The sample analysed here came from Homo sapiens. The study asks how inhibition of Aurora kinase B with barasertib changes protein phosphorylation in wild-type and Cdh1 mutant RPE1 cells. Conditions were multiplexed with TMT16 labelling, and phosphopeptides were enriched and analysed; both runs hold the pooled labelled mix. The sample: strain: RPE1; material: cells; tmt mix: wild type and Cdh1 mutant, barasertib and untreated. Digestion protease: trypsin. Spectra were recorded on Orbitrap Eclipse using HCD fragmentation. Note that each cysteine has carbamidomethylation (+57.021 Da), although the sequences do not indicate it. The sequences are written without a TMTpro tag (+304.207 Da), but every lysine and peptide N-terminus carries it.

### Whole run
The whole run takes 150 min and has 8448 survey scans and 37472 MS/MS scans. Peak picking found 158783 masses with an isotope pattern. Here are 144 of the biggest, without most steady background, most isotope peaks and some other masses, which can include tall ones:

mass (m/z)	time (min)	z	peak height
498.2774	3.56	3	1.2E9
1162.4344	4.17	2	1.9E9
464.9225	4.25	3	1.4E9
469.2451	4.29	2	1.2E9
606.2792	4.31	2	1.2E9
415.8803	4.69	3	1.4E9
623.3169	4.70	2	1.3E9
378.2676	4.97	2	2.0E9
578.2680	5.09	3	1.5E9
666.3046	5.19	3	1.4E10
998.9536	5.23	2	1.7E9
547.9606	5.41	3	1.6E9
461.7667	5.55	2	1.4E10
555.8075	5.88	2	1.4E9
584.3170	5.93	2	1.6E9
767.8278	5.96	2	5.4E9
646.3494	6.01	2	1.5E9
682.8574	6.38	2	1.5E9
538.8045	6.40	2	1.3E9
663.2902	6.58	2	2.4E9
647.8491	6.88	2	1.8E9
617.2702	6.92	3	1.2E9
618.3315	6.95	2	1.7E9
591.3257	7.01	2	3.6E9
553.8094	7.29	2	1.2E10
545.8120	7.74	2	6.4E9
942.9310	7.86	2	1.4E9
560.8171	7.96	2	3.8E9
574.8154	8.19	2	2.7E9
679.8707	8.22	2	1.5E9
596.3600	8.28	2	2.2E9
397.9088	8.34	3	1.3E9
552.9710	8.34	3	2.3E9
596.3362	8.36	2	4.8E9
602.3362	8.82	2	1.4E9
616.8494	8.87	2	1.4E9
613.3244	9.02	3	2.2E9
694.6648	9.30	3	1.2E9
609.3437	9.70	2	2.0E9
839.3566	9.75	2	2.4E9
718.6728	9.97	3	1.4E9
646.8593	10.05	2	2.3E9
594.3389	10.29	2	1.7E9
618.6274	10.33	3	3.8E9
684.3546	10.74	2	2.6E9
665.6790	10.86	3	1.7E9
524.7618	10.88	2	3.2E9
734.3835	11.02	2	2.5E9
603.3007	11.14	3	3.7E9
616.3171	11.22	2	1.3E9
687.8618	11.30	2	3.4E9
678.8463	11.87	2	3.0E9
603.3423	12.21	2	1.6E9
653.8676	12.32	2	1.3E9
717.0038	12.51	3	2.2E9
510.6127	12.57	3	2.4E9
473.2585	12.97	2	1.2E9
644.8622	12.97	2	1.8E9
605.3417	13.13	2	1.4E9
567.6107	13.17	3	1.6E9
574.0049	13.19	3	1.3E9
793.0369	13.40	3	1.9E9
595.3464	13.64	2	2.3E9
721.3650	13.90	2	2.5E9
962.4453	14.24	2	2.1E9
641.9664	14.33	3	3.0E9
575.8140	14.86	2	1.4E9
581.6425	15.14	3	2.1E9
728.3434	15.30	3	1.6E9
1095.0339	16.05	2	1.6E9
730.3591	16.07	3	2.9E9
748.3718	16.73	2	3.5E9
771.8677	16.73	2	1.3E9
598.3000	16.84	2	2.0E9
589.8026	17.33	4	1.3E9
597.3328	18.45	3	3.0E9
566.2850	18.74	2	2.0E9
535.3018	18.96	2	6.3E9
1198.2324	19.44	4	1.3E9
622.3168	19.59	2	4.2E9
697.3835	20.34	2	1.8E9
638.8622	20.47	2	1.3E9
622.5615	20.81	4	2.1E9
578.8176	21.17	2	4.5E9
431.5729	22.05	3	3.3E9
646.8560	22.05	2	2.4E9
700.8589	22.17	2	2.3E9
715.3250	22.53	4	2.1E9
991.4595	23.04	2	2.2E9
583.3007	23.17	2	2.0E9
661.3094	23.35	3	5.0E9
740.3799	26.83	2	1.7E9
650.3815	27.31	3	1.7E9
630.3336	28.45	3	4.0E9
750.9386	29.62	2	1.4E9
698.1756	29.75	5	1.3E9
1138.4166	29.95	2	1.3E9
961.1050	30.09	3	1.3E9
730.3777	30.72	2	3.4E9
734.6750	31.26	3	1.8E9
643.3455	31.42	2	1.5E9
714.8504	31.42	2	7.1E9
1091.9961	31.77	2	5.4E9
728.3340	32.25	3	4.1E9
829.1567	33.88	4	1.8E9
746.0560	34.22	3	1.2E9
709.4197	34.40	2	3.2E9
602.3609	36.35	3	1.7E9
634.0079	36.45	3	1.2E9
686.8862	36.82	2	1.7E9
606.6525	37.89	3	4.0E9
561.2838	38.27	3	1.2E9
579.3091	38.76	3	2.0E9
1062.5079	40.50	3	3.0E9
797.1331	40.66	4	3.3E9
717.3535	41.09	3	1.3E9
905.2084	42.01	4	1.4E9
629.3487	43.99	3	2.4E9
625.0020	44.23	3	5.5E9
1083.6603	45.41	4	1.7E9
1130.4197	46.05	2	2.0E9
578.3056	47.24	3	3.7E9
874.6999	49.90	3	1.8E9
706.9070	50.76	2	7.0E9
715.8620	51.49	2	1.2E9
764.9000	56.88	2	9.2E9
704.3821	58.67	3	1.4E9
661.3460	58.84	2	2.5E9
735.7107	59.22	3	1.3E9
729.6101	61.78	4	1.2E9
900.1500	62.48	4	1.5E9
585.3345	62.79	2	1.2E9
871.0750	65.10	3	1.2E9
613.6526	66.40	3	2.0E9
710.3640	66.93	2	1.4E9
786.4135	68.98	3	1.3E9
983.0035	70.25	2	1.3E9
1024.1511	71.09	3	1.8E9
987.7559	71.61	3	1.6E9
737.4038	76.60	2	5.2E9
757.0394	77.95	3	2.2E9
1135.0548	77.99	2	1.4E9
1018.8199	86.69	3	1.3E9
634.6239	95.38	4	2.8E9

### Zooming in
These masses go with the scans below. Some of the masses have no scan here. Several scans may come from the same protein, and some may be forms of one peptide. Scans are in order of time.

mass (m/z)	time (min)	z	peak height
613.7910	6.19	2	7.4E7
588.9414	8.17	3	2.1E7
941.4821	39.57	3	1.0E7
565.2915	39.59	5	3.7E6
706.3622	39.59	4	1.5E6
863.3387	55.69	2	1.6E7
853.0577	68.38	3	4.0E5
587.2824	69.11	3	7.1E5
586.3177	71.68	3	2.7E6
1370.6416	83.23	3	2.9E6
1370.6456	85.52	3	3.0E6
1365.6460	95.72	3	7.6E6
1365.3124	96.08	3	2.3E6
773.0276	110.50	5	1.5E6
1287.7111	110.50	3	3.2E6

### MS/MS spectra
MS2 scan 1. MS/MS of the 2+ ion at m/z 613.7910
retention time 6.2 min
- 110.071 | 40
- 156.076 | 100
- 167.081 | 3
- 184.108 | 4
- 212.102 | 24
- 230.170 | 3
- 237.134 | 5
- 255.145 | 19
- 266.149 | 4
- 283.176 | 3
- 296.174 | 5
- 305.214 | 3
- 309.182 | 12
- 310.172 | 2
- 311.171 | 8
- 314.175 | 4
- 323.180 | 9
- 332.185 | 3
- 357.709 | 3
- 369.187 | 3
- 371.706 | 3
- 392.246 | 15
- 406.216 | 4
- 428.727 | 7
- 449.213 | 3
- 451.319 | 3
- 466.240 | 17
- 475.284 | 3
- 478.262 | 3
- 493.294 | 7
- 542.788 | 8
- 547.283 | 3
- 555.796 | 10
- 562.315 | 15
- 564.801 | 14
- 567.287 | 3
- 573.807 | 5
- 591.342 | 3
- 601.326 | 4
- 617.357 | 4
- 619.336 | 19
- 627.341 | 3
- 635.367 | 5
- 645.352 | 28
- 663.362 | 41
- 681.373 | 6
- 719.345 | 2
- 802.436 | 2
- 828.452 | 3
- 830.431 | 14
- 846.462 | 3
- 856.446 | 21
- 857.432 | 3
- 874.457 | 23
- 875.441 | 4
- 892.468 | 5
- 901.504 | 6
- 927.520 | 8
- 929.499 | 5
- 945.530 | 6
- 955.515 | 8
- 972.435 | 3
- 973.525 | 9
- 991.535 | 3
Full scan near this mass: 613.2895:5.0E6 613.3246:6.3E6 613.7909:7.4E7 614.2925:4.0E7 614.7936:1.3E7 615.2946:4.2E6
Best candidate: STS[Phospho]TPNVH, 90%; or STST[Phospho]PNVH, 5%
The doubt is over which residue is modified.
From: Serine/threonine-protein kinase A-Raf (ARAF, P10398) (or a close relative)
Fragment ions (top candidate):
- 110.071 | 40 [immonium H]
- 156.076 | 100 [y1]
- 167.081 | 3 [?]
- 184.108 | 4 [PN-CO internal]
- 212.102 | 24 [PN internal]
- 230.170 | 3 [?]
- 237.134 | 5 [y2-H2O]
- 255.145 | 19 [y2]
- 266.149 | 4 [?]
- 283.176 | 3 [?]
- 296.174 | 5 [?]
- 305.214 | 3 [whole tag]
- 309.182 | 12 [?]
- 310.172 | 2 [?]
- 311.171 | 8 [PNV internal]
- 314.175 | 4 [?]
- 323.180 | 9 [?]
- 332.185 | 3 [?]
- 357.709 | 3 [?]
- 369.187 | 3 [y3]
- 371.706 | 3 [?]
- 392.246 | 15 [b1]
- 406.216 | 4 [?]
- 428.727 | 7 [?]
- 449.213 | 3 [y4-NH3]
- 451.319 | 3 [?]
- 466.240 | 17 [y4]
- 475.284 | 3 [b2-H2O]
- 478.262 | 3 [?]
- 493.294 | 7 [b2]
- 542.788 | 8 [?]
- 547.283 | 3 [?]
- 555.796 | 10 [?]
- 562.315 | 15 [b3-H3PO4]
- 564.801 | 14 [prec-H3PO4^2+]
- 567.287 | 3 [y5]
- 573.807 | 5 [?]
- 591.342 | 3 [?]
- 601.326 | 4 [?]
- 617.357 | 4 [?]
- 619.336 | 19 [?]
- 627.341 | 3 [?]
- 635.367 | 5 [?]
- 645.352 | 28 [?]
- 663.362 | 41 [b4-H3PO4]
- 681.373 | 6 [?]
- 719.345 | 2 [?]
- 802.436 | 2 [?]
- 828.452 | 3 [?]
- 830.431 | 14 [?]
- 846.462 | 3 [?]
- 856.446 | 21 [?]
- 857.432 | 3 [?]
- 874.457 | 23 [b6-H3PO4]
- 875.441 | 4 [?]
- 892.468 | 5 [?]
- 901.504 | 6 [?]
- 927.520 | 8 [?]
- 929.499 | 5 [?]
- 945.530 | 6 [?]
- 955.515 | 8 [?]
- 972.435 | 3 [b6]
- 973.525 | 9 [b7-H3PO4]
- 991.535 | 3 [?]

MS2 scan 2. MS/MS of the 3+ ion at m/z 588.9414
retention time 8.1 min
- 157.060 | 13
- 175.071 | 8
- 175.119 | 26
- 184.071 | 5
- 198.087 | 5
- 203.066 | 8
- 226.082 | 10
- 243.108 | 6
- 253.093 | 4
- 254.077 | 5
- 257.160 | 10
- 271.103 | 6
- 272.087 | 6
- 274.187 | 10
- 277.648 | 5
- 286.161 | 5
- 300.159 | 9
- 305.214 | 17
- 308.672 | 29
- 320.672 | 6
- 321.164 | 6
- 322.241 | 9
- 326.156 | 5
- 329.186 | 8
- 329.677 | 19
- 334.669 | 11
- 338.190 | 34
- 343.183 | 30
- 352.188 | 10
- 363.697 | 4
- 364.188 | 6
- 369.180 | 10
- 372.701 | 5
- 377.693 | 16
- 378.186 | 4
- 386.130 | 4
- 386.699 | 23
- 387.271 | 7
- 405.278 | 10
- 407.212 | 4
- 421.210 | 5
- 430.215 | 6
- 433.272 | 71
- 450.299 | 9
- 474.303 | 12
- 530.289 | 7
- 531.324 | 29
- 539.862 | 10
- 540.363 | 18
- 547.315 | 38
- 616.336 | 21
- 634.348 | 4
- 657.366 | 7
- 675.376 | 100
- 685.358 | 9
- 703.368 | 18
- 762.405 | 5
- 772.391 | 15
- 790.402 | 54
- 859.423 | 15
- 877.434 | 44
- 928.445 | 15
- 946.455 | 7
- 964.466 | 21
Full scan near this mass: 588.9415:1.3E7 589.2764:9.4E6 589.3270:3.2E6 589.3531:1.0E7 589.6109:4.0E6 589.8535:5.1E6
Best candidate: QNSS[Phospho]SSDSGGSIVR, 60%; or QNS[Phospho]SSSDSGGSIVR, 35%
The doubt is over which residue is modified.
From: Epidermal growth factor receptor kinase substrate 8 (EPS8, Q12929)
Fragment ions (top candidate):
- 157.060 | 13 [SS-H2O internal]
- 175.071 | 8 [SS internal]
- 175.119 | 26 [y1]
- 184.071 | 5 [?]
- 198.087 | 5 [?]
- 203.066 | 8 [SD internal]
- 226.082 | 10 [?]
- 243.108 | 6 [?]
- 253.093 | 4 [?]
- 254.077 | 5 [?]
- 257.160 | 10 [y2-NH3]
- 271.103 | 6 [?]
- 272.087 | 6 [?]
- 274.187 | 10 [y2]
- 277.648 | 5 [?]
- 286.161 | 5 [y6-NH3^2+]
- 300.159 | 9 [?]
- 305.214 | 17 [whole tag]
- 308.672 | 29 [?]
- 320.672 | 6 [?]
- 321.164 | 6 [?]
- 322.241 | 9 [?]
- 326.156 | 5 [?]
- 329.186 | 8 [y7-H2O^2+]
- 329.677 | 19 [y7-NH3^2+]
- 334.669 | 11 [?]
- 338.190 | 34 [y7^2+]
- 343.183 | 30 [?]
- 352.188 | 10 [?]
- 363.697 | 4 [?]
- 364.188 | 6 [?]
- 369.180 | 10 [?]
- 372.701 | 5 [?]
- 377.693 | 16 [?]
- 378.186 | 4 [?]
- 386.130 | 4 [?]
- 386.699 | 23 [y8-H2O^2+]
- 387.271 | 7 [y3]
- 405.278 | 10 [a1]
- 407.212 | 4 [?]
- 421.210 | 5 [?]
- 430.215 | 6 [y9-H2O^2+]
- 433.272 | 71 [b1]
- 450.299 | 9 [?]
- 474.303 | 12 [y4]
- 530.289 | 7 [b2-NH3]
- 531.324 | 29 [y5]
- 539.862 | 10 [?]
- 540.363 | 18 [?]
- 547.315 | 38 [b2]
- 616.336 | 21 [b3-H2O]
- 634.348 | 4 [b3]
- 657.366 | 7 [y7-H2O]
- 675.376 | 100 [y7]
- 685.358 | 9 [?]
- 703.368 | 18 [b4-H3PO4]
- 762.405 | 5 [?]
- 772.391 | 15 [y8-H2O]
- 790.402 | 54 [y8]
- 859.423 | 15 [y9-H2O]
- 877.434 | 44 [y9]
- 928.445 | 15 [?]
- 946.455 | 7 [y10-H2O]
- 964.466 | 21 [y10]

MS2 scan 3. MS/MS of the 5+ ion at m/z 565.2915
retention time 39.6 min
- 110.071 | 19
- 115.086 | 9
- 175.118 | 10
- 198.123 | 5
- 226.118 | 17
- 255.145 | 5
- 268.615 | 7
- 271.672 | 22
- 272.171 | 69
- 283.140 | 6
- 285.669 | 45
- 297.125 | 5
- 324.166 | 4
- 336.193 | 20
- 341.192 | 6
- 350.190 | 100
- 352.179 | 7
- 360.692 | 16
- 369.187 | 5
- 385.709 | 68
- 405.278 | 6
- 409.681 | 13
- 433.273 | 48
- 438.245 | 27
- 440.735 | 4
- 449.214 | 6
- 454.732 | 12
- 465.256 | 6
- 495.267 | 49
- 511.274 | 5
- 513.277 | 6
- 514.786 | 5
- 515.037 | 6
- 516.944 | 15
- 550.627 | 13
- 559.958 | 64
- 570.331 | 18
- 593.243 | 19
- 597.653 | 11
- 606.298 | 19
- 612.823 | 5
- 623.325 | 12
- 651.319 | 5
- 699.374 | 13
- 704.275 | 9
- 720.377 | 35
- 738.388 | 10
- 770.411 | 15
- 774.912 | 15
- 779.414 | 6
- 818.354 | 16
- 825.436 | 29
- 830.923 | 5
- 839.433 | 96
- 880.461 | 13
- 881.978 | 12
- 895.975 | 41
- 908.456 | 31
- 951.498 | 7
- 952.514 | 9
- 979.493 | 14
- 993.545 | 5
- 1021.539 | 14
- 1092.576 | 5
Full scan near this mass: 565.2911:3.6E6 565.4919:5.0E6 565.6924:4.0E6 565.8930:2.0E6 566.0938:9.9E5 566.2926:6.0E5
Best candidate: QHEAPSNRPLNELLTPQGPS[Phospho]PR, 99%
From: Serine/threonine-protein kinase A-Raf (ARAF, P10398)
Fragment ions:
- 110.071 | 19 [immonium H]
- 115.086 | 9 [?]
- 175.118 | 10 [y1]
- 198.123 | 5 [PQ-CO internal]
- 226.118 | 17 [PQ internal]
- 255.145 | 5 [y2-NH3]
- 268.615 | 7 [y4^2+]
- 271.672 | 22 [?]
- 272.171 | 69 [y2]
- 283.140 | 6 [PQG internal]
- 285.669 | 45 [b2^2+]
- 297.125 | 5 [y5^2+]
- 324.166 | 4 [?]
- 336.193 | 20 [?]
- 341.192 | 6 [y3-H3PO4]
- 350.190 | 100 [b3^2+]
- 352.179 | 7 [?]
- 360.692 | 16 [y7-H3PO4^2+]
- 369.187 | 5 [?]
- 385.709 | 68 [b4^2+]
- 405.278 | 6 [a1]
- 409.681 | 13 [y7^2+]
- 433.273 | 48 [b1]
- 438.245 | 27 [y4-H3PO4]
- 440.735 | 4 [?]
- 449.214 | 6 [?]
- 454.732 | 12 [?]
- 465.256 | 6 [?]
- 495.267 | 49 [y5-H3PO4]
- 511.274 | 5 [?]
- 513.277 | 6 [?]
- 514.786 | 5 [?]
- 515.037 | 6 [?]
- 516.944 | 15 [b11^3+]
- 550.627 | 13 [?]
- 559.958 | 64 [b12^3+]
- 570.331 | 18 [b2]
- 593.243 | 19 [y5]
- 597.653 | 11 [b13^3+]
- 606.298 | 19 [?]
- 612.823 | 5 [b8^2+]
- 623.325 | 12 [y6-H3PO4]
- 651.319 | 5 [?]
- 699.374 | 13 [b3]
- 704.275 | 9 [y6-NH3]
- 720.377 | 35 [y7-H3PO4]
- 738.388 | 10 [?]
- 770.411 | 15 [b4]
- 774.912 | 15 [b11^2+]
- 779.414 | 6 [?]
- 818.354 | 16 [y7]
- 825.436 | 29 [?]
- 830.923 | 5 [b12-NH3^2+]
- 839.433 | 96 [b12^2+]
- 880.461 | 13 [?]
- 881.978 | 12 [?]
- 895.975 | 41 [b13^2+]
- 908.456 | 31 [?]
- 951.498 | 7 [?]
- 952.514 | 9 [b14^2+]
- 979.493 | 14 [?]
- 993.545 | 5 [?]
- 1021.539 | 14 [?]
- 1092.576 | 5 [?]

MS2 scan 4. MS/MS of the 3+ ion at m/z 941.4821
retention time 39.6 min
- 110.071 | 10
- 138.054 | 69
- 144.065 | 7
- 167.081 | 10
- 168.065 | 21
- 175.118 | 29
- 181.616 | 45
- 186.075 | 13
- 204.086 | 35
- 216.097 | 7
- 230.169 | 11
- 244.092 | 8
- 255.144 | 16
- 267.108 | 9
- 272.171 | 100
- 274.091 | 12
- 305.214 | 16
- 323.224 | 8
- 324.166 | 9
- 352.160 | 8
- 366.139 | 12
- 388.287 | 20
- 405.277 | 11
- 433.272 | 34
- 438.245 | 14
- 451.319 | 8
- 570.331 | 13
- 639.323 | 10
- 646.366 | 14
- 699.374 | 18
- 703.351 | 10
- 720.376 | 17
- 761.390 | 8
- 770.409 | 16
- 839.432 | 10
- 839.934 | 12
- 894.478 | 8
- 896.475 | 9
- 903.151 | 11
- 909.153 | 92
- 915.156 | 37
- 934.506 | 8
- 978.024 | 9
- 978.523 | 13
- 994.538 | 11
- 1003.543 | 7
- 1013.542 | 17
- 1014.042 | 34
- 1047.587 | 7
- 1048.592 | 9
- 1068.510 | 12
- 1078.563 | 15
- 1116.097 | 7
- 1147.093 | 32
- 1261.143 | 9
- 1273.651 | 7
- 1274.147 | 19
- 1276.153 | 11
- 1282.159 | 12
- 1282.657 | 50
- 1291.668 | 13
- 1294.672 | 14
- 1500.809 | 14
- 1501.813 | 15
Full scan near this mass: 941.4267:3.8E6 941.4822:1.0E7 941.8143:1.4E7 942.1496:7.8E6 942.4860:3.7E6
The same neutral mass as scan 3, at another charge and at about the same time. Recurring here: that scan's b1, b2, b3, b4, b12^2+, y1 and y2.
Best candidate: QHEAPSNRPLNELLTPQGPS[Phospho]PR, 99%
From: Serine/threonine-protein kinase A-Raf (ARAF, P10398)
Fragment ions:
- 110.071 | 10 [immonium H]
- 138.054 | 69 [?]
- 144.065 | 7 [?]
- 167.081 | 10 [?]
- 168.065 | 21 [?]
- 175.118 | 29 [y1]
- 181.616 | 45 [?]
- 186.075 | 13 [?]
- 204.086 | 35 [?]
- 216.097 | 7 [?]
- 230.169 | 11 [?]
- 244.092 | 8 [?]
- 255.144 | 16 [y2-NH3]
- 267.108 | 9 [?]
- 272.171 | 100 [y2]
- 274.091 | 12 [?]
- 305.214 | 16 [whole tag]
- 323.224 | 8 [?]
- 324.166 | 9 [?]
- 352.160 | 8 [?]
- 366.139 | 12 [?]
- 388.287 | 20 [?]
- 405.277 | 11 [a1]
- 433.272 | 34 [b1]
- 438.245 | 14 [y4-H3PO4]
- 451.319 | 8 [?]
- 570.331 | 13 [b2]
- 639.323 | 10 [?]
- 646.366 | 14 [?]
- 699.374 | 18 [b3]
- 703.351 | 10 [?]
- 720.376 | 17 [y7-H3PO4]
- 761.390 | 8 [?]
- 770.409 | 16 [b4]
- 839.432 | 10 [b12^2+]
- 839.934 | 12 [b12^2+ M+1]
- 894.478 | 8 [?]
- 896.475 | 9 [?]
- 903.151 | 11 [?]
- 909.153 | 92 [?]
- 915.156 | 37 [?]
- 934.506 | 8 [y9-H3PO4]
- 978.024 | 9 [y18-H3PO4^2+]
- 978.523 | 13 [y18-H3PO4^2+ M+1]
- 994.538 | 11 [?]
- 1003.543 | 7 [?]
- 1013.542 | 17 [y19-H3PO4^2+]
- 1014.042 | 34 [y19-H3PO4^2+ M+1]
- 1047.587 | 7 [y10-H3PO4]
- 1048.592 | 9 [y10-H3PO4 M+1]
- 1068.510 | 12 [?]
- 1078.563 | 15 [?]
- 1116.097 | 7 [?]
- 1147.093 | 32 [?]
- 1261.143 | 9 [?]
- 1273.651 | 7 [?]
- 1274.147 | 19 [?]
- 1276.153 | 11 [?]
- 1282.159 | 12 [?]
- 1282.657 | 50 [?]
- 1291.668 | 13 [?]
- 1294.672 | 14 [?]
- 1500.809 | 14 [y14-H3PO4]
- 1501.813 | 15 [y14-H3PO4 M+1]

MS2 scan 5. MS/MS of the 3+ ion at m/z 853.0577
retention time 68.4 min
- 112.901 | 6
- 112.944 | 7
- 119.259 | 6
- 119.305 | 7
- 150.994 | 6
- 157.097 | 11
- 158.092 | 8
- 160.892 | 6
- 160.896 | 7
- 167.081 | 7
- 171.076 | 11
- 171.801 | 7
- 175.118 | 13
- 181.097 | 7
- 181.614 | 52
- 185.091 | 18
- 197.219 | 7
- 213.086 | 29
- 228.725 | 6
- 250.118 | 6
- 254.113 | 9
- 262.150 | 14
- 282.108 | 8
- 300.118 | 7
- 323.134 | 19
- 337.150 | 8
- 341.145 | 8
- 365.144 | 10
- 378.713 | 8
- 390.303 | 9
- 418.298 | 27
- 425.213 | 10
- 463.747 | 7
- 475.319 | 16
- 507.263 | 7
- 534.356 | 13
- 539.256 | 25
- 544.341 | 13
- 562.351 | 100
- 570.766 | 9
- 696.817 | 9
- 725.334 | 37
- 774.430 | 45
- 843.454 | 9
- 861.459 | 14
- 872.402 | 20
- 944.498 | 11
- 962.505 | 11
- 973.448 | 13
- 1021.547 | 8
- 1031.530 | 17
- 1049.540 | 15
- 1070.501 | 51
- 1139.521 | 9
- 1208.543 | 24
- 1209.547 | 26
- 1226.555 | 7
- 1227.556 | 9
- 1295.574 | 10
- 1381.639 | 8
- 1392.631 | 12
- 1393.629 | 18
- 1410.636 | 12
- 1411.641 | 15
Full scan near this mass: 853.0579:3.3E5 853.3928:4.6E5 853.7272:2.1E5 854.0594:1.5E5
Best candidate: LGSPDSTSPSSS[Phospho]PTFWNYSR, 90%; or LGSPDSTSPSS[Phospho]SPTFWNYSR, 5%
The doubt is over which residue is modified.
From: Transmembrane protein 209 (TMEM209, Q96SK2)
Fragment ions (top candidate):
- 112.901 | 6 [?]
- 112.944 | 7 [?]
- 119.259 | 6 [?]
- 119.305 | 7 [?]
- 150.994 | 6 [?]
- 157.097 | 11 [SP-CO internal]
- 158.092 | 8 [y1-NH3]
- 160.892 | 6 [?]
- 160.896 | 7 [?]
- 167.081 | 7 [SP-H2O internal]
- 171.076 | 11 [?]
- 171.801 | 7 [?]
- 175.118 | 13 [y1]
- 181.097 | 7 [?]
- 181.614 | 52 [?]
- 185.091 | 18 [SP internal]
- 197.219 | 7 [?]
- 213.086 | 29 [PD internal]
- 228.725 | 6 [?]
- 250.118 | 6 [?]
- 254.113 | 9 [?]
- 262.150 | 14 [y2]
- 282.108 | 8 [SPD-H2O internal]
- 300.118 | 7 [SPD internal]
- 323.134 | 19 [?]
- 337.150 | 8 [?]
- 341.145 | 8 [?]
- 365.144 | 10 [NYS internal]
- 378.713 | 8 [?]
- 390.303 | 9 [a1]
- 418.298 | 27 [b1]
- 425.213 | 10 [y3]
- 463.747 | 7 [?]
- 475.319 | 16 [b2]
- 507.263 | 7 [?]
- 534.356 | 13 [a3]
- 539.256 | 25 [y4]
- 544.341 | 13 [b3-H2O]
- 562.351 | 100 [b3]
- 570.766 | 9 [?]
- 696.817 | 9 [?]
- 725.334 | 37 [y5]
- 774.430 | 45 [b5]
- 843.454 | 9 [b6-H2O]
- 861.459 | 14 [b6]
- 872.402 | 20 [y6]
- 944.498 | 11 [b7-H2O]
- 962.505 | 11 [b7]
- 973.448 | 13 [y7]
- 1021.547 | 8 [a8]
- 1031.530 | 17 [b8-H2O]
- 1049.540 | 15 [b8]
- 1070.501 | 51 [y8]
- 1139.521 | 9 [y9-H3PO4]
- 1208.543 | 24 [?]
- 1209.547 | 26 [?]
- 1226.555 | 7 [y10-H3PO4]
- 1227.556 | 9 [y10-H3PO4 M+1]
- 1295.574 | 10 [?]
- 1381.639 | 8 [?]
- 1392.631 | 12 [?]
- 1393.629 | 18 [?]
- 1410.636 | 12 [y12-H3PO4]
- 1411.641 | 15 [y12-H3PO4 M+1]

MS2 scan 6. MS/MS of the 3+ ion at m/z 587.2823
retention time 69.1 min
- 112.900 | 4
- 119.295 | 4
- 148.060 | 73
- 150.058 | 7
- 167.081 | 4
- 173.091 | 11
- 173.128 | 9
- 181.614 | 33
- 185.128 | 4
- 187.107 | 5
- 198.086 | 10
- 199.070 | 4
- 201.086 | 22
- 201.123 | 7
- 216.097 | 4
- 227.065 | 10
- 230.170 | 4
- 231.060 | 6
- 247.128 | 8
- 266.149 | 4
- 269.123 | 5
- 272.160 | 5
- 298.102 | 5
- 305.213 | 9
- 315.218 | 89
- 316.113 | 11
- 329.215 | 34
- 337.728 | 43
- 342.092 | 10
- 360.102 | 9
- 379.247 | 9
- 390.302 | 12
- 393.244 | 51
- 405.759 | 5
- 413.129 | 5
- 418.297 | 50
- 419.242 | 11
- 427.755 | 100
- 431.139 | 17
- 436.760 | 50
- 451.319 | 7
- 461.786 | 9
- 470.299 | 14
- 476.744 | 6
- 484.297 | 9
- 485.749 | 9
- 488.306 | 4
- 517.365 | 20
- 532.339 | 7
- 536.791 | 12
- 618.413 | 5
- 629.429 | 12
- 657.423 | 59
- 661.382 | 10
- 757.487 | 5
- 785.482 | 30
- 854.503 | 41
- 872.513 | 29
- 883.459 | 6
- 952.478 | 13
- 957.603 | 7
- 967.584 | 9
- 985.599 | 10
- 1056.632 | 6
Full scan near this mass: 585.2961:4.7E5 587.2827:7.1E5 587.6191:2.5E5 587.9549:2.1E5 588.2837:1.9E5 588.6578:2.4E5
Best candidate: IVS[Phospho]AQSLAEDDVE, 99%
From: Mitochondrial import receptor subunit TOM20 homolog (TOMM20, Q15388)
Fragment ions:
- 112.900 | 4 [?]
- 119.295 | 4 [?]
- 148.060 | 73 [y1]
- 150.058 | 7 [?]
- 167.081 | 4 [?]
- 173.091 | 11 [?]
- 173.128 | 9 [?]
- 181.614 | 33 [?]
- 185.128 | 4 [?]
- 187.107 | 5 [?]
- 198.086 | 10 [?]
- 199.070 | 4 [?]
- 201.086 | 22 [?]
- 201.123 | 7 [?]
- 216.097 | 4 [?]
- 227.065 | 10 [?]
- 230.170 | 4 [?]
- 231.060 | 6 [?]
- 247.128 | 8 [y2]
- 266.149 | 4 [?]
- 269.123 | 5 [?]
- 272.160 | 5 [SLA internal]
- 298.102 | 5 [AED-H2O internal]
- 305.213 | 9 [whole tag]
- 315.218 | 89 [?]
- 316.113 | 11 [AED internal]
- 329.215 | 34 [?]
- 337.728 | 43 [?]
- 342.092 | 10 [EDD-H2O internal]
- 360.102 | 9 [EDD internal]
- 379.247 | 9 [?]
- 390.302 | 12 [a1]
- 393.244 | 51 [?]
- 405.759 | 5 [?]
- 413.129 | 5 [?]
- 418.297 | 50 [b1]
- 419.242 | 11 [?]
- 427.755 | 100 [?]
- 431.139 | 17 [AEDD internal]
- 436.760 | 50 [?]
- 451.319 | 7 [?]
- 461.786 | 9 [?]
- 470.299 | 14 [?]
- 476.744 | 6 [?]
- 484.297 | 9 [?]
- 485.749 | 9 [?]
- 488.306 | 4 [?]
- 517.365 | 20 [b2]
- 532.339 | 7 [?]
- 536.791 | 12 [?]
- 618.413 | 5 [?]
- 629.429 | 12 [?]
- 657.423 | 59 [b4-H3PO4]
- 661.382 | 10 [?]
- 757.487 | 5 [?]
- 785.482 | 30 [b5-H3PO4]
- 854.503 | 41 [?]
- 872.513 | 29 [b6-H3PO4]
- 883.459 | 6 [b5]
- 952.478 | 13 [b6-H2O]
- 957.603 | 7 [?]
- 967.584 | 9 [?]
- 985.599 | 10 [b7-H3PO4]
- 1056.632 | 6 [b8-H3PO4]

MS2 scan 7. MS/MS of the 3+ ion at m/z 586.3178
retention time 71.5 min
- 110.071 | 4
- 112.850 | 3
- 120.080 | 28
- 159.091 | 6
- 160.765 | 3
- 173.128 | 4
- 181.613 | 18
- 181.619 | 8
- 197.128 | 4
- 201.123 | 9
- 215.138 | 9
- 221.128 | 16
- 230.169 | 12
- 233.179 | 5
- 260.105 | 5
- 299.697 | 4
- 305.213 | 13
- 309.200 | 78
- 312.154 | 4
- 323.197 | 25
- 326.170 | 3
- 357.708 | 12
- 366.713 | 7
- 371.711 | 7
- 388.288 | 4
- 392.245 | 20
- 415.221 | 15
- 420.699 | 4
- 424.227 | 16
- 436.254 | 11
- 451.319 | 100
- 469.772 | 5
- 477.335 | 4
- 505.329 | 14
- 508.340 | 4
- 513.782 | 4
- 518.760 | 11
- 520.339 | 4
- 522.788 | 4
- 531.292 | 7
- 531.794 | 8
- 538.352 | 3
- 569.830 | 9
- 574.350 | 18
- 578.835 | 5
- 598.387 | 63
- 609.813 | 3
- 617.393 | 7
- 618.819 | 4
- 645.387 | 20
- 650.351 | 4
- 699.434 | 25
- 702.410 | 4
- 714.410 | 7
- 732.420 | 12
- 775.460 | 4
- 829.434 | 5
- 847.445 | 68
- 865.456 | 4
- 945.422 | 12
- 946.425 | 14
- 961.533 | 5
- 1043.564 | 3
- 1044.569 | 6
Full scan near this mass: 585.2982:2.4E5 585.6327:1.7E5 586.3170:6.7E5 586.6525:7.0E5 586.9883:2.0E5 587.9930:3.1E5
Best candidate: SIS[Phospho]ASDLTFK, 95%
From: Coiled-coil domain-containing protein 18 (CCDC18, Q5T9S5)
Fragment ions:
- 110.071 | 4 [?]
- 112.850 | 3 [?]
- 120.080 | 28 [immonium F]
- 159.091 | 6 [?]
- 160.765 | 3 [?]
- 173.128 | 4 [?]
- 181.613 | 18 [?]
- 181.619 | 8 [?]
- 197.128 | 4 [LT-H2O internal]
- 201.123 | 9 [?]
- 215.138 | 9 [LT internal]
- 221.128 | 16 [?]
- 230.169 | 12 [?]
- 233.179 | 5 [?]
- 260.105 | 5 [?]
- 299.697 | 4 [y2^2+]
- 305.213 | 13 [whole tag]
- 309.200 | 78 [?]
- 312.154 | 4 [?]
- 323.197 | 25 [?]
- 326.170 | 3 [?]
- 357.708 | 12 [?]
- 366.713 | 7 [?]
- 371.711 | 7 [?]
- 388.288 | 4 [?]
- 392.245 | 20 [b1]
- 415.221 | 15 [?]
- 420.699 | 4 [?]
- 424.227 | 16 [?]
- 436.254 | 11 [?]
- 451.319 | 100 [y1]
- 469.772 | 5 [?]
- 477.335 | 4 [a2]
- 505.329 | 14 [b2]
- 508.340 | 4 [?]
- 513.782 | 4 [?]
- 518.760 | 11 [?]
- 520.339 | 4 [?]
- 522.788 | 4 [?]
- 531.292 | 7 [?]
- 531.794 | 8 [?]
- 538.352 | 3 [?]
- 569.830 | 9 [?]
- 574.350 | 18 [b3-H3PO4]
- 578.835 | 5 [?]
- 598.387 | 63 [y2]
- 609.813 | 3 [?]
- 617.393 | 7 [?]
- 618.819 | 4 [?]
- 645.387 | 20 [b4-H3PO4]
- 650.351 | 4 [?]
- 699.434 | 25 [y3]
- 702.410 | 4 [?]
- 714.410 | 7 [?]
- 732.420 | 12 [b5-H3PO4]
- 775.460 | 4 [?]
- 829.434 | 5 [?]
- 847.445 | 68 [b6-H3PO4]
- 865.456 | 4 [?]
- 945.422 | 12 [b6]
- 946.425 | 14 [b6 M+1]
- 961.533 | 5 [?]
- 1043.564 | 3 [?]
- 1044.569 | 6 [?]

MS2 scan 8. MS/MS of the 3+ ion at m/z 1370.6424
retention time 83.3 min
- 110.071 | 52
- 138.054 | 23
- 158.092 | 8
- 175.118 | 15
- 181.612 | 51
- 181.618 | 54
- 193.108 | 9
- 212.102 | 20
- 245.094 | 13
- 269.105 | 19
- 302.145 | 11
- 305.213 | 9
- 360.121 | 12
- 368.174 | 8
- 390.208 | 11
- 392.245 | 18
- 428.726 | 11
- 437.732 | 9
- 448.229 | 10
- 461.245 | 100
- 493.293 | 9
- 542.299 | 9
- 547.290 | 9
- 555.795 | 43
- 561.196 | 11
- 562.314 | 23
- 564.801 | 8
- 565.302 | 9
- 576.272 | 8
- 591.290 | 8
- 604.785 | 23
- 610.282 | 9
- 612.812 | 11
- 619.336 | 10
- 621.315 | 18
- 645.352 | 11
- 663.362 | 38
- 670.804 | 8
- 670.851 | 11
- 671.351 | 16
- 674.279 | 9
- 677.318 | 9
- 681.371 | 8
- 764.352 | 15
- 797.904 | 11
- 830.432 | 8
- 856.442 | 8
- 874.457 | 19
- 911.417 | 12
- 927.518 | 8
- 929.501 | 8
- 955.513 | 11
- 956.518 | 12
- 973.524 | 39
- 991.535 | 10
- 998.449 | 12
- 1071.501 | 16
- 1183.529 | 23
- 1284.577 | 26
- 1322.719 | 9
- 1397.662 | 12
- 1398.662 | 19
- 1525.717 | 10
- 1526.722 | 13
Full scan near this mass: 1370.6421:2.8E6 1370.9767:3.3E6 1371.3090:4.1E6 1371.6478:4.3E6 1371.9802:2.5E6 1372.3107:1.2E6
Best candidate: STST[Phospho]PNVHMVSTTAPM[Oxidation]DSNLIQLTGQSFSTDAAGSR, 55%; or STS[Phospho]TPNVHMVSTTAPM[Oxidation]DSNLIQLTGQSFSTDAAGSR, 45%
The doubt is over which residue is modified.
From: Serine/threonine-protein kinase A-Raf (ARAF, P10398)
Fragment ions (top candidate):
- 110.071 | 52 [immonium H]
- 138.054 | 23 [?]
- 158.092 | 8 [y1-NH3]
- 175.118 | 15 [y1]
- 181.612 | 51 [?]
- 181.618 | 54 [?]
- 193.108 | 9 [?]
- 212.102 | 20 [PN internal]
- 245.094 | 13 [PM[Oxidation] internal]
- 269.105 | 19 [HM internal]
- 302.145 | 11 [y3-NH3]
- 305.213 | 9 [whole tag]
- 360.121 | 12 [PM[Oxidation]D internal]
- 368.174 | 8 [VHM internal]
- 390.208 | 11 [y4]
- 392.245 | 18 [b1]
- 428.726 | 11 [?]
- 437.732 | 9 [?]
- 448.229 | 10 [PNVH internal]
- 461.245 | 100 [y5]
- 493.293 | 9 [b2]
- 542.299 | 9 [?]
- 547.290 | 9 [?]
- 555.795 | 43 [b8-H3PO4^2+]
- 561.196 | 11 [PM[Oxidation]DSN internal]
- 562.314 | 23 [b3-H2O]
- 564.801 | 8 [?]
- 565.302 | 9 [?]
- 576.272 | 8 [y6]
- 591.290 | 8 [?]
- 604.785 | 23 [b8^2+]
- 610.282 | 9 [?]
- 612.812 | 11 [?]
- 619.336 | 10 [?]
- 621.315 | 18 [b9-H3PO4^2+]
- 645.352 | 11 [?]
- 663.362 | 38 [b4-H3PO4]
- 670.804 | 8 [?]
- 670.851 | 11 [b10-H3PO4^2+]
- 671.351 | 16 [b10-H3PO4^2+ M+1]
- 674.279 | 9 [PM[Oxidation]DSNL internal]
- 677.318 | 9 [y7]
- 681.371 | 8 [?]
- 764.352 | 15 [y8]
- 797.904 | 11 [?]
- 830.432 | 8 [?]
- 856.442 | 8 [?]
- 874.457 | 19 [b6-H3PO4]
- 911.417 | 12 [y9]
- 927.518 | 8 [?]
- 929.501 | 8 [?]
- 955.513 | 11 [?]
- 956.518 | 12 [?]
- 973.524 | 39 [b7-H3PO4]
- 991.535 | 10 [?]
- 998.449 | 12 [y10]
- 1071.501 | 16 [b7]
- 1183.529 | 23 [y12]
- 1284.577 | 26 [y13]
- 1322.719 | 9 [?]
- 1397.662 | 12 [y14]
- 1398.662 | 19 [y14 M+1]
- 1525.717 | 10 [?]
- 1526.722 | 13 [?]

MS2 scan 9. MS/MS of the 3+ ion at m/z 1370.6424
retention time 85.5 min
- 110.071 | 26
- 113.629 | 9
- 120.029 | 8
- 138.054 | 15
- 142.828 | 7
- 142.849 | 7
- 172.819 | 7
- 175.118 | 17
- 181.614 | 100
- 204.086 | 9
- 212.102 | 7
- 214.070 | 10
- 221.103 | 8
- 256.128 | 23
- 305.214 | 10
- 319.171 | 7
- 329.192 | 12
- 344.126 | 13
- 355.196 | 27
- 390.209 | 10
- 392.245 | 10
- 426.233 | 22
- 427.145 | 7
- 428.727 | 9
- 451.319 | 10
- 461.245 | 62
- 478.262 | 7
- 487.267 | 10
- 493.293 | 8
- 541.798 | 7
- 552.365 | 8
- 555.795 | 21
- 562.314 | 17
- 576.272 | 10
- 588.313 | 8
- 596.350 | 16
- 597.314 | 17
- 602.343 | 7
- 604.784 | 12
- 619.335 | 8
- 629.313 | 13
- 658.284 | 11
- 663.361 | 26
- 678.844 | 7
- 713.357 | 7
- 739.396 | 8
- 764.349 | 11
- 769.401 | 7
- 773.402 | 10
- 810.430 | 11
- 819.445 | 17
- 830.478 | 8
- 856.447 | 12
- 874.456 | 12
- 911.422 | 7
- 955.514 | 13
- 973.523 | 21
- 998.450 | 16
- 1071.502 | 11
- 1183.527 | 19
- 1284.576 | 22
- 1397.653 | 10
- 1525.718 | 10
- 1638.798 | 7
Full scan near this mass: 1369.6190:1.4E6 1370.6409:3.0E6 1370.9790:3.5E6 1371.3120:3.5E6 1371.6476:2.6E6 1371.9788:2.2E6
Best candidate: STS[Phospho]TPNVHM[Oxidation]VSTTAPMDSNLIQLTGQSFSTDAAGSR, 95%
From: Serine/threonine-protein kinase A-Raf (ARAF, P10398)
Fragment ions:
- 110.071 | 26 [immonium H]
- 113.629 | 9 [?]
- 120.029 | 8 [?]
- 138.054 | 15 [?]
- 142.828 | 7 [?]
- 142.849 | 7 [?]
- 172.819 | 7 [?]
- 175.118 | 17 [y1]
- 181.614 | 100 [?]
- 204.086 | 9 [?]
- 212.102 | 7 [PN internal]
- 214.070 | 10 [?]
- 221.103 | 8 [?]
- 256.128 | 23 [?]
- 305.214 | 10 [whole tag]
- 319.171 | 7 [y3]
- 329.192 | 12 [?]
- 344.126 | 13 [PMD internal]
- 355.196 | 27 [?]
- 390.209 | 10 [y4]
- 392.245 | 10 [b1]
- 426.233 | 22 [?]
- 427.145 | 7 [?]
- 428.727 | 9 [?]
- 451.319 | 10 [?]
- 461.245 | 62 [y5]
- 478.262 | 7 [?]
- 487.267 | 10 [?]
- 493.293 | 8 [b2]
- 541.798 | 7 [?]
- 552.365 | 8 [?]
- 555.795 | 21 [b8-H3PO4^2+]
- 562.314 | 17 [b3-H3PO4]
- 576.272 | 10 [y6]
- 588.313 | 8 [?]
- 596.350 | 16 [?]
- 597.314 | 17 [?]
- 602.343 | 7 [?]
- 604.784 | 12 [b8^2+]
- 619.335 | 8 [?]
- 629.313 | 13 [b9-H3PO4^2+]
- 658.284 | 11 [PMDSNL internal]
- 663.361 | 26 [b4-H3PO4]
- 678.844 | 7 [b10-H3PO4^2+]
- 713.357 | 7 [?]
- 739.396 | 8 [?]
- 764.349 | 11 [y8]
- 769.401 | 7 [?]
- 773.402 | 10 [?]
- 810.430 | 11 [?]
- 819.445 | 17 [?]
- 830.478 | 8 [?]
- 856.447 | 12 [?]
- 874.456 | 12 [b6-H3PO4]
- 911.422 | 7 [y9]
- 955.514 | 13 [?]
- 973.523 | 21 [b7-H3PO4]
- 998.450 | 16 [y10]
- 1071.502 | 11 [b7]
- 1183.527 | 19 [y12]
- 1284.576 | 22 [y13]
- 1397.653 | 10 [y14]
- 1525.718 | 10 [y15]
- 1638.798 | 7 [y16]

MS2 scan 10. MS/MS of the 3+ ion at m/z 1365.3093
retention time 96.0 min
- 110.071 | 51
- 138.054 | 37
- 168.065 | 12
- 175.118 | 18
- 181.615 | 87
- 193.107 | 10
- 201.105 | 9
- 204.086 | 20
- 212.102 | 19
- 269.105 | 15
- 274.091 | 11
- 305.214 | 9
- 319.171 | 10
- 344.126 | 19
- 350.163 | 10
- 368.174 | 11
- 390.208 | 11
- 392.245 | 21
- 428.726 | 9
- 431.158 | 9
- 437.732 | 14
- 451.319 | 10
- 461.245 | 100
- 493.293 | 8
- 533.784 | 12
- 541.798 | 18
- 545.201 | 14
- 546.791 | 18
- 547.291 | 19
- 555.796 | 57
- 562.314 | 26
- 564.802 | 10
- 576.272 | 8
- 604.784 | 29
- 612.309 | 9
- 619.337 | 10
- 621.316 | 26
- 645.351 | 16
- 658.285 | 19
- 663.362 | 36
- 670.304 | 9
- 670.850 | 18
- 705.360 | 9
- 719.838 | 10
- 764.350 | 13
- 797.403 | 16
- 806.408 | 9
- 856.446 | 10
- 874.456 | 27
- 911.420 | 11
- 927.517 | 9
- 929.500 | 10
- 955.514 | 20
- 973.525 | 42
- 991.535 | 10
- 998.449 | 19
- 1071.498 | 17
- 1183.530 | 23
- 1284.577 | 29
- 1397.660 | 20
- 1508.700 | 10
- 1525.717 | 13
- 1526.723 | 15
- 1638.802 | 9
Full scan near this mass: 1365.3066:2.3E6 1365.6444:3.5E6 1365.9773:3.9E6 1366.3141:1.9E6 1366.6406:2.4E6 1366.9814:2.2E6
Relative to scan 9, the neutral mass is about 16.00 Da lighter. Recurring here: scan 9's y6, y8, y9, y10, y12, y13, y14 and y16.
Best candidate: STST[Phospho]PNVHMVSTTAPMDSNLIQLTGQSFSTDAAGSR, 55%; or STS[Phospho]TPNVHMVSTTAPMDSNLIQLTGQSFSTDAAGSR, 45%
The doubt is over which residue is modified.
From: Serine/threonine-protein kinase A-Raf (ARAF, P10398)
Fragment ions (top candidate):
- 110.071 | 51 [immonium H]
- 138.054 | 37 [?]
- 168.065 | 12 [?]
- 175.118 | 18 [y1]
- 181.615 | 87 [?]
- 193.107 | 10 [?]
- 201.105 | 9 [?]
- 204.086 | 20 [?]
- 212.102 | 19 [PN internal]
- 269.105 | 15 [HM internal]
- 274.091 | 11 [?]
- 305.214 | 9 [whole tag]
- 319.171 | 10 [y3]
- 344.126 | 19 [PMD internal]
- 350.163 | 10 [?]
- 368.174 | 11 [VHM internal]
- 390.208 | 11 [y4]
- 392.245 | 21 [b1]
- 428.726 | 9 [?]
- 431.158 | 9 [PMDS internal]
- 437.732 | 14 [?]
- 451.319 | 10 [?]
- 461.245 | 100 [y5]
- 493.293 | 8 [b2]
- 533.784 | 12 [?]
- 541.798 | 18 [?]
- 545.201 | 14 [PMDSN internal]
- 546.791 | 18 [?]
- 547.291 | 19 [?]
- 555.796 | 57 [b8-H3PO4^2+]
- 562.314 | 26 [b3-H2O]
- 564.802 | 10 [?]
- 576.272 | 8 [y6]
- 604.784 | 29 [b8^2+]
- 612.309 | 9 [?]
- 619.337 | 10 [?]
- 621.316 | 26 [b9-H3PO4^2+]
- 645.351 | 16 [?]
- 658.285 | 19 [PMDSNL internal]
- 663.362 | 36 [b4-H3PO4]
- 670.304 | 9 [b9^2+]
- 670.850 | 18 [b10-H3PO4^2+]
- 705.360 | 9 [?]
- 719.838 | 10 [b10^2+]
- 764.350 | 13 [y8]
- 797.403 | 16 [?]
- 806.408 | 9 [?]
- 856.446 | 10 [?]
- 874.456 | 27 [b6-H3PO4]
- 911.420 | 11 [y9]
- 927.517 | 9 [?]
- 929.500 | 10 [?]
- 955.514 | 20 [?]
- 973.525 | 42 [b7-H3PO4]
- 991.535 | 10 [?]
- 998.449 | 19 [y10]
- 1071.498 | 17 [b7]
- 1183.530 | 23 [y12]
- 1284.577 | 29 [y13]
- 1397.660 | 20 [y14]
- 1508.700 | 10 [?]
- 1525.717 | 13 [?]
- 1526.723 | 15 [?]
- 1638.802 | 9 [y16]

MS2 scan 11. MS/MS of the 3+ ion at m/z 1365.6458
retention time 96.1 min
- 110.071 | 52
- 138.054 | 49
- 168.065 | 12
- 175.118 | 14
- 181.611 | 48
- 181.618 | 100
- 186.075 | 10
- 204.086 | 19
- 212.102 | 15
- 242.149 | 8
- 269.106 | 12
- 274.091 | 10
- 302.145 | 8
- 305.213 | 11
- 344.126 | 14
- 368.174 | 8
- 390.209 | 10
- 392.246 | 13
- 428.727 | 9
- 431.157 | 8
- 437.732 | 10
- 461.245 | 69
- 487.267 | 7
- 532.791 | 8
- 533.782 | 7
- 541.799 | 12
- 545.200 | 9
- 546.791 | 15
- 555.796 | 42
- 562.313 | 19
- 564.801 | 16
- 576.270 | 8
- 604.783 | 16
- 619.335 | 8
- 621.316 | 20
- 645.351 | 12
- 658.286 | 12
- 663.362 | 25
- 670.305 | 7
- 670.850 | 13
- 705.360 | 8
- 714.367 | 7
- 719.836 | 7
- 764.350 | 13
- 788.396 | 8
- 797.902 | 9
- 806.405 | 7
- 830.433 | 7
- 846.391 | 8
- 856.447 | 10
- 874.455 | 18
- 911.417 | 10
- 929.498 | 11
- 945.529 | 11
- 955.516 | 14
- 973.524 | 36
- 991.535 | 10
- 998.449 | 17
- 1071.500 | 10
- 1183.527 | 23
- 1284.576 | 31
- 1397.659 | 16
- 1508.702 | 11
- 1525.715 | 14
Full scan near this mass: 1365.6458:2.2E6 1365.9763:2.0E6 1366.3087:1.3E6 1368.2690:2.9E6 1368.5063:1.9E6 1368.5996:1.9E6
Best candidate: STST[Phospho]PNVHMVSTTAPMDSNLIQLTGQSFSTDAAGSR as its M+1 isotope, 55%; or STS[Phospho]TPNVHMVSTTAPMDSNLIQLTGQSFSTDAAGSR as its M+1 isotope, 35%; or ST[Phospho]STPNVHMVSTTAPMDSNLIQLTGQSFSTDAAGSR as its M+1 isotope, 10%
The doubt is over which residue is modified.
From: Serine/threonine-protein kinase A-Raf (ARAF, P10398)
Fragment ions (top candidate):
- 110.071 | 52 [immonium H]
- 138.054 | 49 [?]
- 168.065 | 12 [?]
- 175.118 | 14 [y1]
- 181.611 | 48 [?]
- 181.618 | 100 [?]
- 186.075 | 10 [?]
- 204.086 | 19 [?]
- 212.102 | 15 [PN internal]
- 242.149 | 8 [IQ internal]
- 269.106 | 12 [HM internal]
- 274.091 | 10 [?]
- 302.145 | 8 [y3-NH3]
- 305.213 | 11 [whole tag]
- 344.126 | 14 [PMD internal]
- 368.174 | 8 [VHM internal]
- 390.209 | 10 [y4]
- 392.246 | 13 [b1]
- 428.727 | 9 [?]
- 431.157 | 8 [PMDS internal]
- 437.732 | 10 [?]
- 461.245 | 69 [y5]
- 487.267 | 7 [?]
- 532.791 | 8 [?]
- 533.782 | 7 [?]
- 541.799 | 12 [?]
- 545.200 | 9 [PMDSN internal]
- 546.791 | 15 [?]
- 555.796 | 42 [b8-H3PO4^2+]
- 562.313 | 19 [b3-H2O]
- 564.801 | 16 [?]
- 576.270 | 8 [y6]
- 604.783 | 16 [b8^2+]
- 619.335 | 8 [?]
- 621.316 | 20 [b9-H3PO4^2+]
- 645.351 | 12 [?]
- 658.286 | 12 [PMDSNL internal]
- 663.362 | 25 [b4-H3PO4]
- 670.305 | 7 [b9^2+]
- 670.850 | 13 [b10-H3PO4^2+]
- 705.360 | 8 [?]
- 714.367 | 7 [b11-H3PO4^2+]
- 719.836 | 7 [b10^2+]
- 764.350 | 13 [y8]
- 788.396 | 8 [?]
- 797.902 | 9 [?]
- 806.405 | 7 [?]
- 830.433 | 7 [?]
- 846.391 | 8 [?]
- 856.447 | 10 [?]
- 874.455 | 18 [b6-H3PO4]
- 911.417 | 10 [y9]
- 929.498 | 11 [?]
- 945.529 | 11 [?]
- 955.516 | 14 [?]
- 973.524 | 36 [b7-H3PO4]
- 991.535 | 10 [?]
- 998.449 | 17 [y10]
- 1071.500 | 10 [b7]
- 1183.527 | 23 [y12]
- 1284.576 | 31 [y13]
- 1397.659 | 16 [y14]
- 1508.702 | 11 [?]
- 1525.715 | 14 [?]

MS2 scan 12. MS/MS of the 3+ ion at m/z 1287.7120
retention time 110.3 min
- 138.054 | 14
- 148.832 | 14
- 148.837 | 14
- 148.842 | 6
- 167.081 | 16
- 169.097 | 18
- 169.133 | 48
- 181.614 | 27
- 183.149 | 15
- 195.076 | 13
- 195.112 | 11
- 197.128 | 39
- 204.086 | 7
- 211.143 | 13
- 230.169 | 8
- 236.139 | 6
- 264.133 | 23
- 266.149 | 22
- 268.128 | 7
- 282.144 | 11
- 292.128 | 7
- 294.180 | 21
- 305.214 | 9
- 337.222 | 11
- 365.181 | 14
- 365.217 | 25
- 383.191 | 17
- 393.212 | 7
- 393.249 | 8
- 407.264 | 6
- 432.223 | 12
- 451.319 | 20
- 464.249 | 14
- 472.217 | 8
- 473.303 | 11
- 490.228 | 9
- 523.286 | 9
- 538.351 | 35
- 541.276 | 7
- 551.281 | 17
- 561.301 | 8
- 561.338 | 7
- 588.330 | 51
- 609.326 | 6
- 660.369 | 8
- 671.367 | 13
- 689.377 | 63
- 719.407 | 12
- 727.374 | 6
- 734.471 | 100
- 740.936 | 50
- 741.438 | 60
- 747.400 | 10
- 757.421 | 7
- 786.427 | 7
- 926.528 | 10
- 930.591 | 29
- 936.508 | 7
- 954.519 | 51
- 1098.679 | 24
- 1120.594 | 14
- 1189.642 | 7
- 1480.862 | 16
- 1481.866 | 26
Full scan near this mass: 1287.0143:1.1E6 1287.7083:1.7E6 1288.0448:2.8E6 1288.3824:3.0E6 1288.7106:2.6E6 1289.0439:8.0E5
Best candidate: PADTPPAPS[Phospho]PPPTPAPVPVPLPPSTPAPVPVSK, 85%
From: Epidermal growth factor receptor kinase substrate 8 (EPS8, Q12929)
Fragment ions:
- 138.054 | 14 [?]
- 148.832 | 14 [?]
- 148.837 | 14 [?]
- 148.842 | 6 [?]
- 167.081 | 16 [?]
- 169.097 | 18 [PA internal]
- 169.133 | 48 [PV-CO internal]
- 181.614 | 27 [?]
- 183.149 | 15 [PL-CO internal]
- 195.076 | 13 [?]
- 195.112 | 11 [PP internal]
- 197.128 | 39 [PV internal]
- 204.086 | 7 [?]
- 211.143 | 13 [PL internal]
- 230.169 | 8 [?]
- 236.139 | 6 [?]
- 264.133 | 23 [PPS-H2O internal]
- 266.149 | 22 [PPA internal]
- 268.128 | 7 [?]
- 282.144 | 11 [PPS internal]
- 292.128 | 7 [?]
- 294.180 | 21 [PVP internal]
- 305.214 | 9 [whole tag]
- 337.222 | 11 [?]
- 365.181 | 14 [?]
- 365.217 | 25 [PAPV internal]
- 383.191 | 17 [PPST internal]
- 393.212 | 7 [PPPT internal]
- 393.249 | 8 [PVPV internal]
- 407.264 | 6 [PVPL internal]
- 432.223 | 12 [?]
- 451.319 | 20 [y1]
- 464.249 | 14 [PPTPA internal]
- 472.217 | 8 [?]
- 473.303 | 11 [b2]
- 490.228 | 9 [?]
- 523.286 | 9 [?]
- 538.351 | 35 [y2]
- 541.276 | 7 [?]
- 551.281 | 17 [PPSTPA internal]
- 561.301 | 8 [PPPTPA internal]
- 561.338 | 7 [PAPVPV internal]
- 588.330 | 51 [b3]
- 609.326 | 6 [?]
- 660.369 | 8 [?]
- 671.367 | 13 [b4-H2O]
- 689.377 | 63 [b4]
- 719.407 | 12 [?]
- 727.374 | 6 [?]
- 734.471 | 100 [y4]
- 740.936 | 50 [y12^2+]
- 741.438 | 60 [y12^2+ M+1]
- 747.400 | 10 [?]
- 757.421 | 7 [?]
- 786.427 | 7 [b5]
- 926.528 | 10 [a7]
- 930.591 | 29 [y6]
- 936.508 | 7 [b7-H2O]
- 954.519 | 51 [b7]
- 1098.679 | 24 [y8]
- 1120.594 | 14 [b9-H3PO4]
- 1189.642 | 7 [?]
- 1480.862 | 16 [y12]
- 1481.866 | 26 [y12 M+1]

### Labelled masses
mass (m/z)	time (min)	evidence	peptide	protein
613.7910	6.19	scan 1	STS[Phospho]TPNVH (site uncertain)	ARAF (or a close relative)
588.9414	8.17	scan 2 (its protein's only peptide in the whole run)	QNSS[Phospho]SSDSGGSIVR (site uncertain)	EPS8 (rests on one peptide)
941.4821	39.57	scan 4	QHEAPSNRPLNELLTPQGPS[Phospho]PR	ARAF
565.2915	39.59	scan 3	QHEAPSNRPLNELLTPQGPS[Phospho]PR	ARAF
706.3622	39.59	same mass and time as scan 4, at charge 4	QHEAPSNRPLNELLTPQGPS[Phospho]PR	ARAF
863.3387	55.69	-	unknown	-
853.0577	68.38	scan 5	LGSPDSTSPSSS[Phospho]PTFWNYSR (site uncertain)	TMEM209
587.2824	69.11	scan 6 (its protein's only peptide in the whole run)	IVS[Phospho]AQSLAEDDVE	TOMM20 (rests on one peptide)
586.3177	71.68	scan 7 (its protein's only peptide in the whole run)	SIS[Phospho]ASDLTFK	CCDC18 (rests on one peptide)
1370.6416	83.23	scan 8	STST[Phospho]PNVHMVSTTAPM[Oxidation]DSNLIQLTGQSFSTDAAGSR (site uncertain)	ARAF
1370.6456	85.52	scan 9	STS[Phospho]TPNVHM[Oxidation]VSTTAPMDSNLIQLTGQSFSTDAAGSR	ARAF
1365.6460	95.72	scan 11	STST[Phospho]PNVHMVSTTAPMDSNLIQLTGQSFSTDAAGSR as its M+1 isotope (site uncertain)	ARAF
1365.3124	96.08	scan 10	STST[Phospho]PNVHMVSTTAPMDSNLIQLTGQSFSTDAAGSR (site uncertain)	ARAF
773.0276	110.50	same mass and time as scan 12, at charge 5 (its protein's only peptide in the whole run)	PADTPPAPS[Phospho]PPPTPAPVPVPLPPSTPAPVPVSK	EPS8 (rests on one peptide)
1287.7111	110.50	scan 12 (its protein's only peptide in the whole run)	PADTPPAPS[Phospho]PPPTPAPVPVPLPPSTPAPVPVSK	EPS8 (rests on one peptide)

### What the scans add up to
- Scans 1, 3, 4, 8, 9, 10 and 11: 3 peptides of Serine/threonine-protein kinase A-Raf (ARAF, P10398). These scans cover residues 167-188 and 212-247 of its 606 residues. 1 of the peptides could also come from a close relative.
- Scans 2 and 12: 2 peptides of Epidermal growth factor receptor kinase substrate 8 (EPS8, Q12929). These scans cover residues 617-649 and 657-670 of its 822 residues.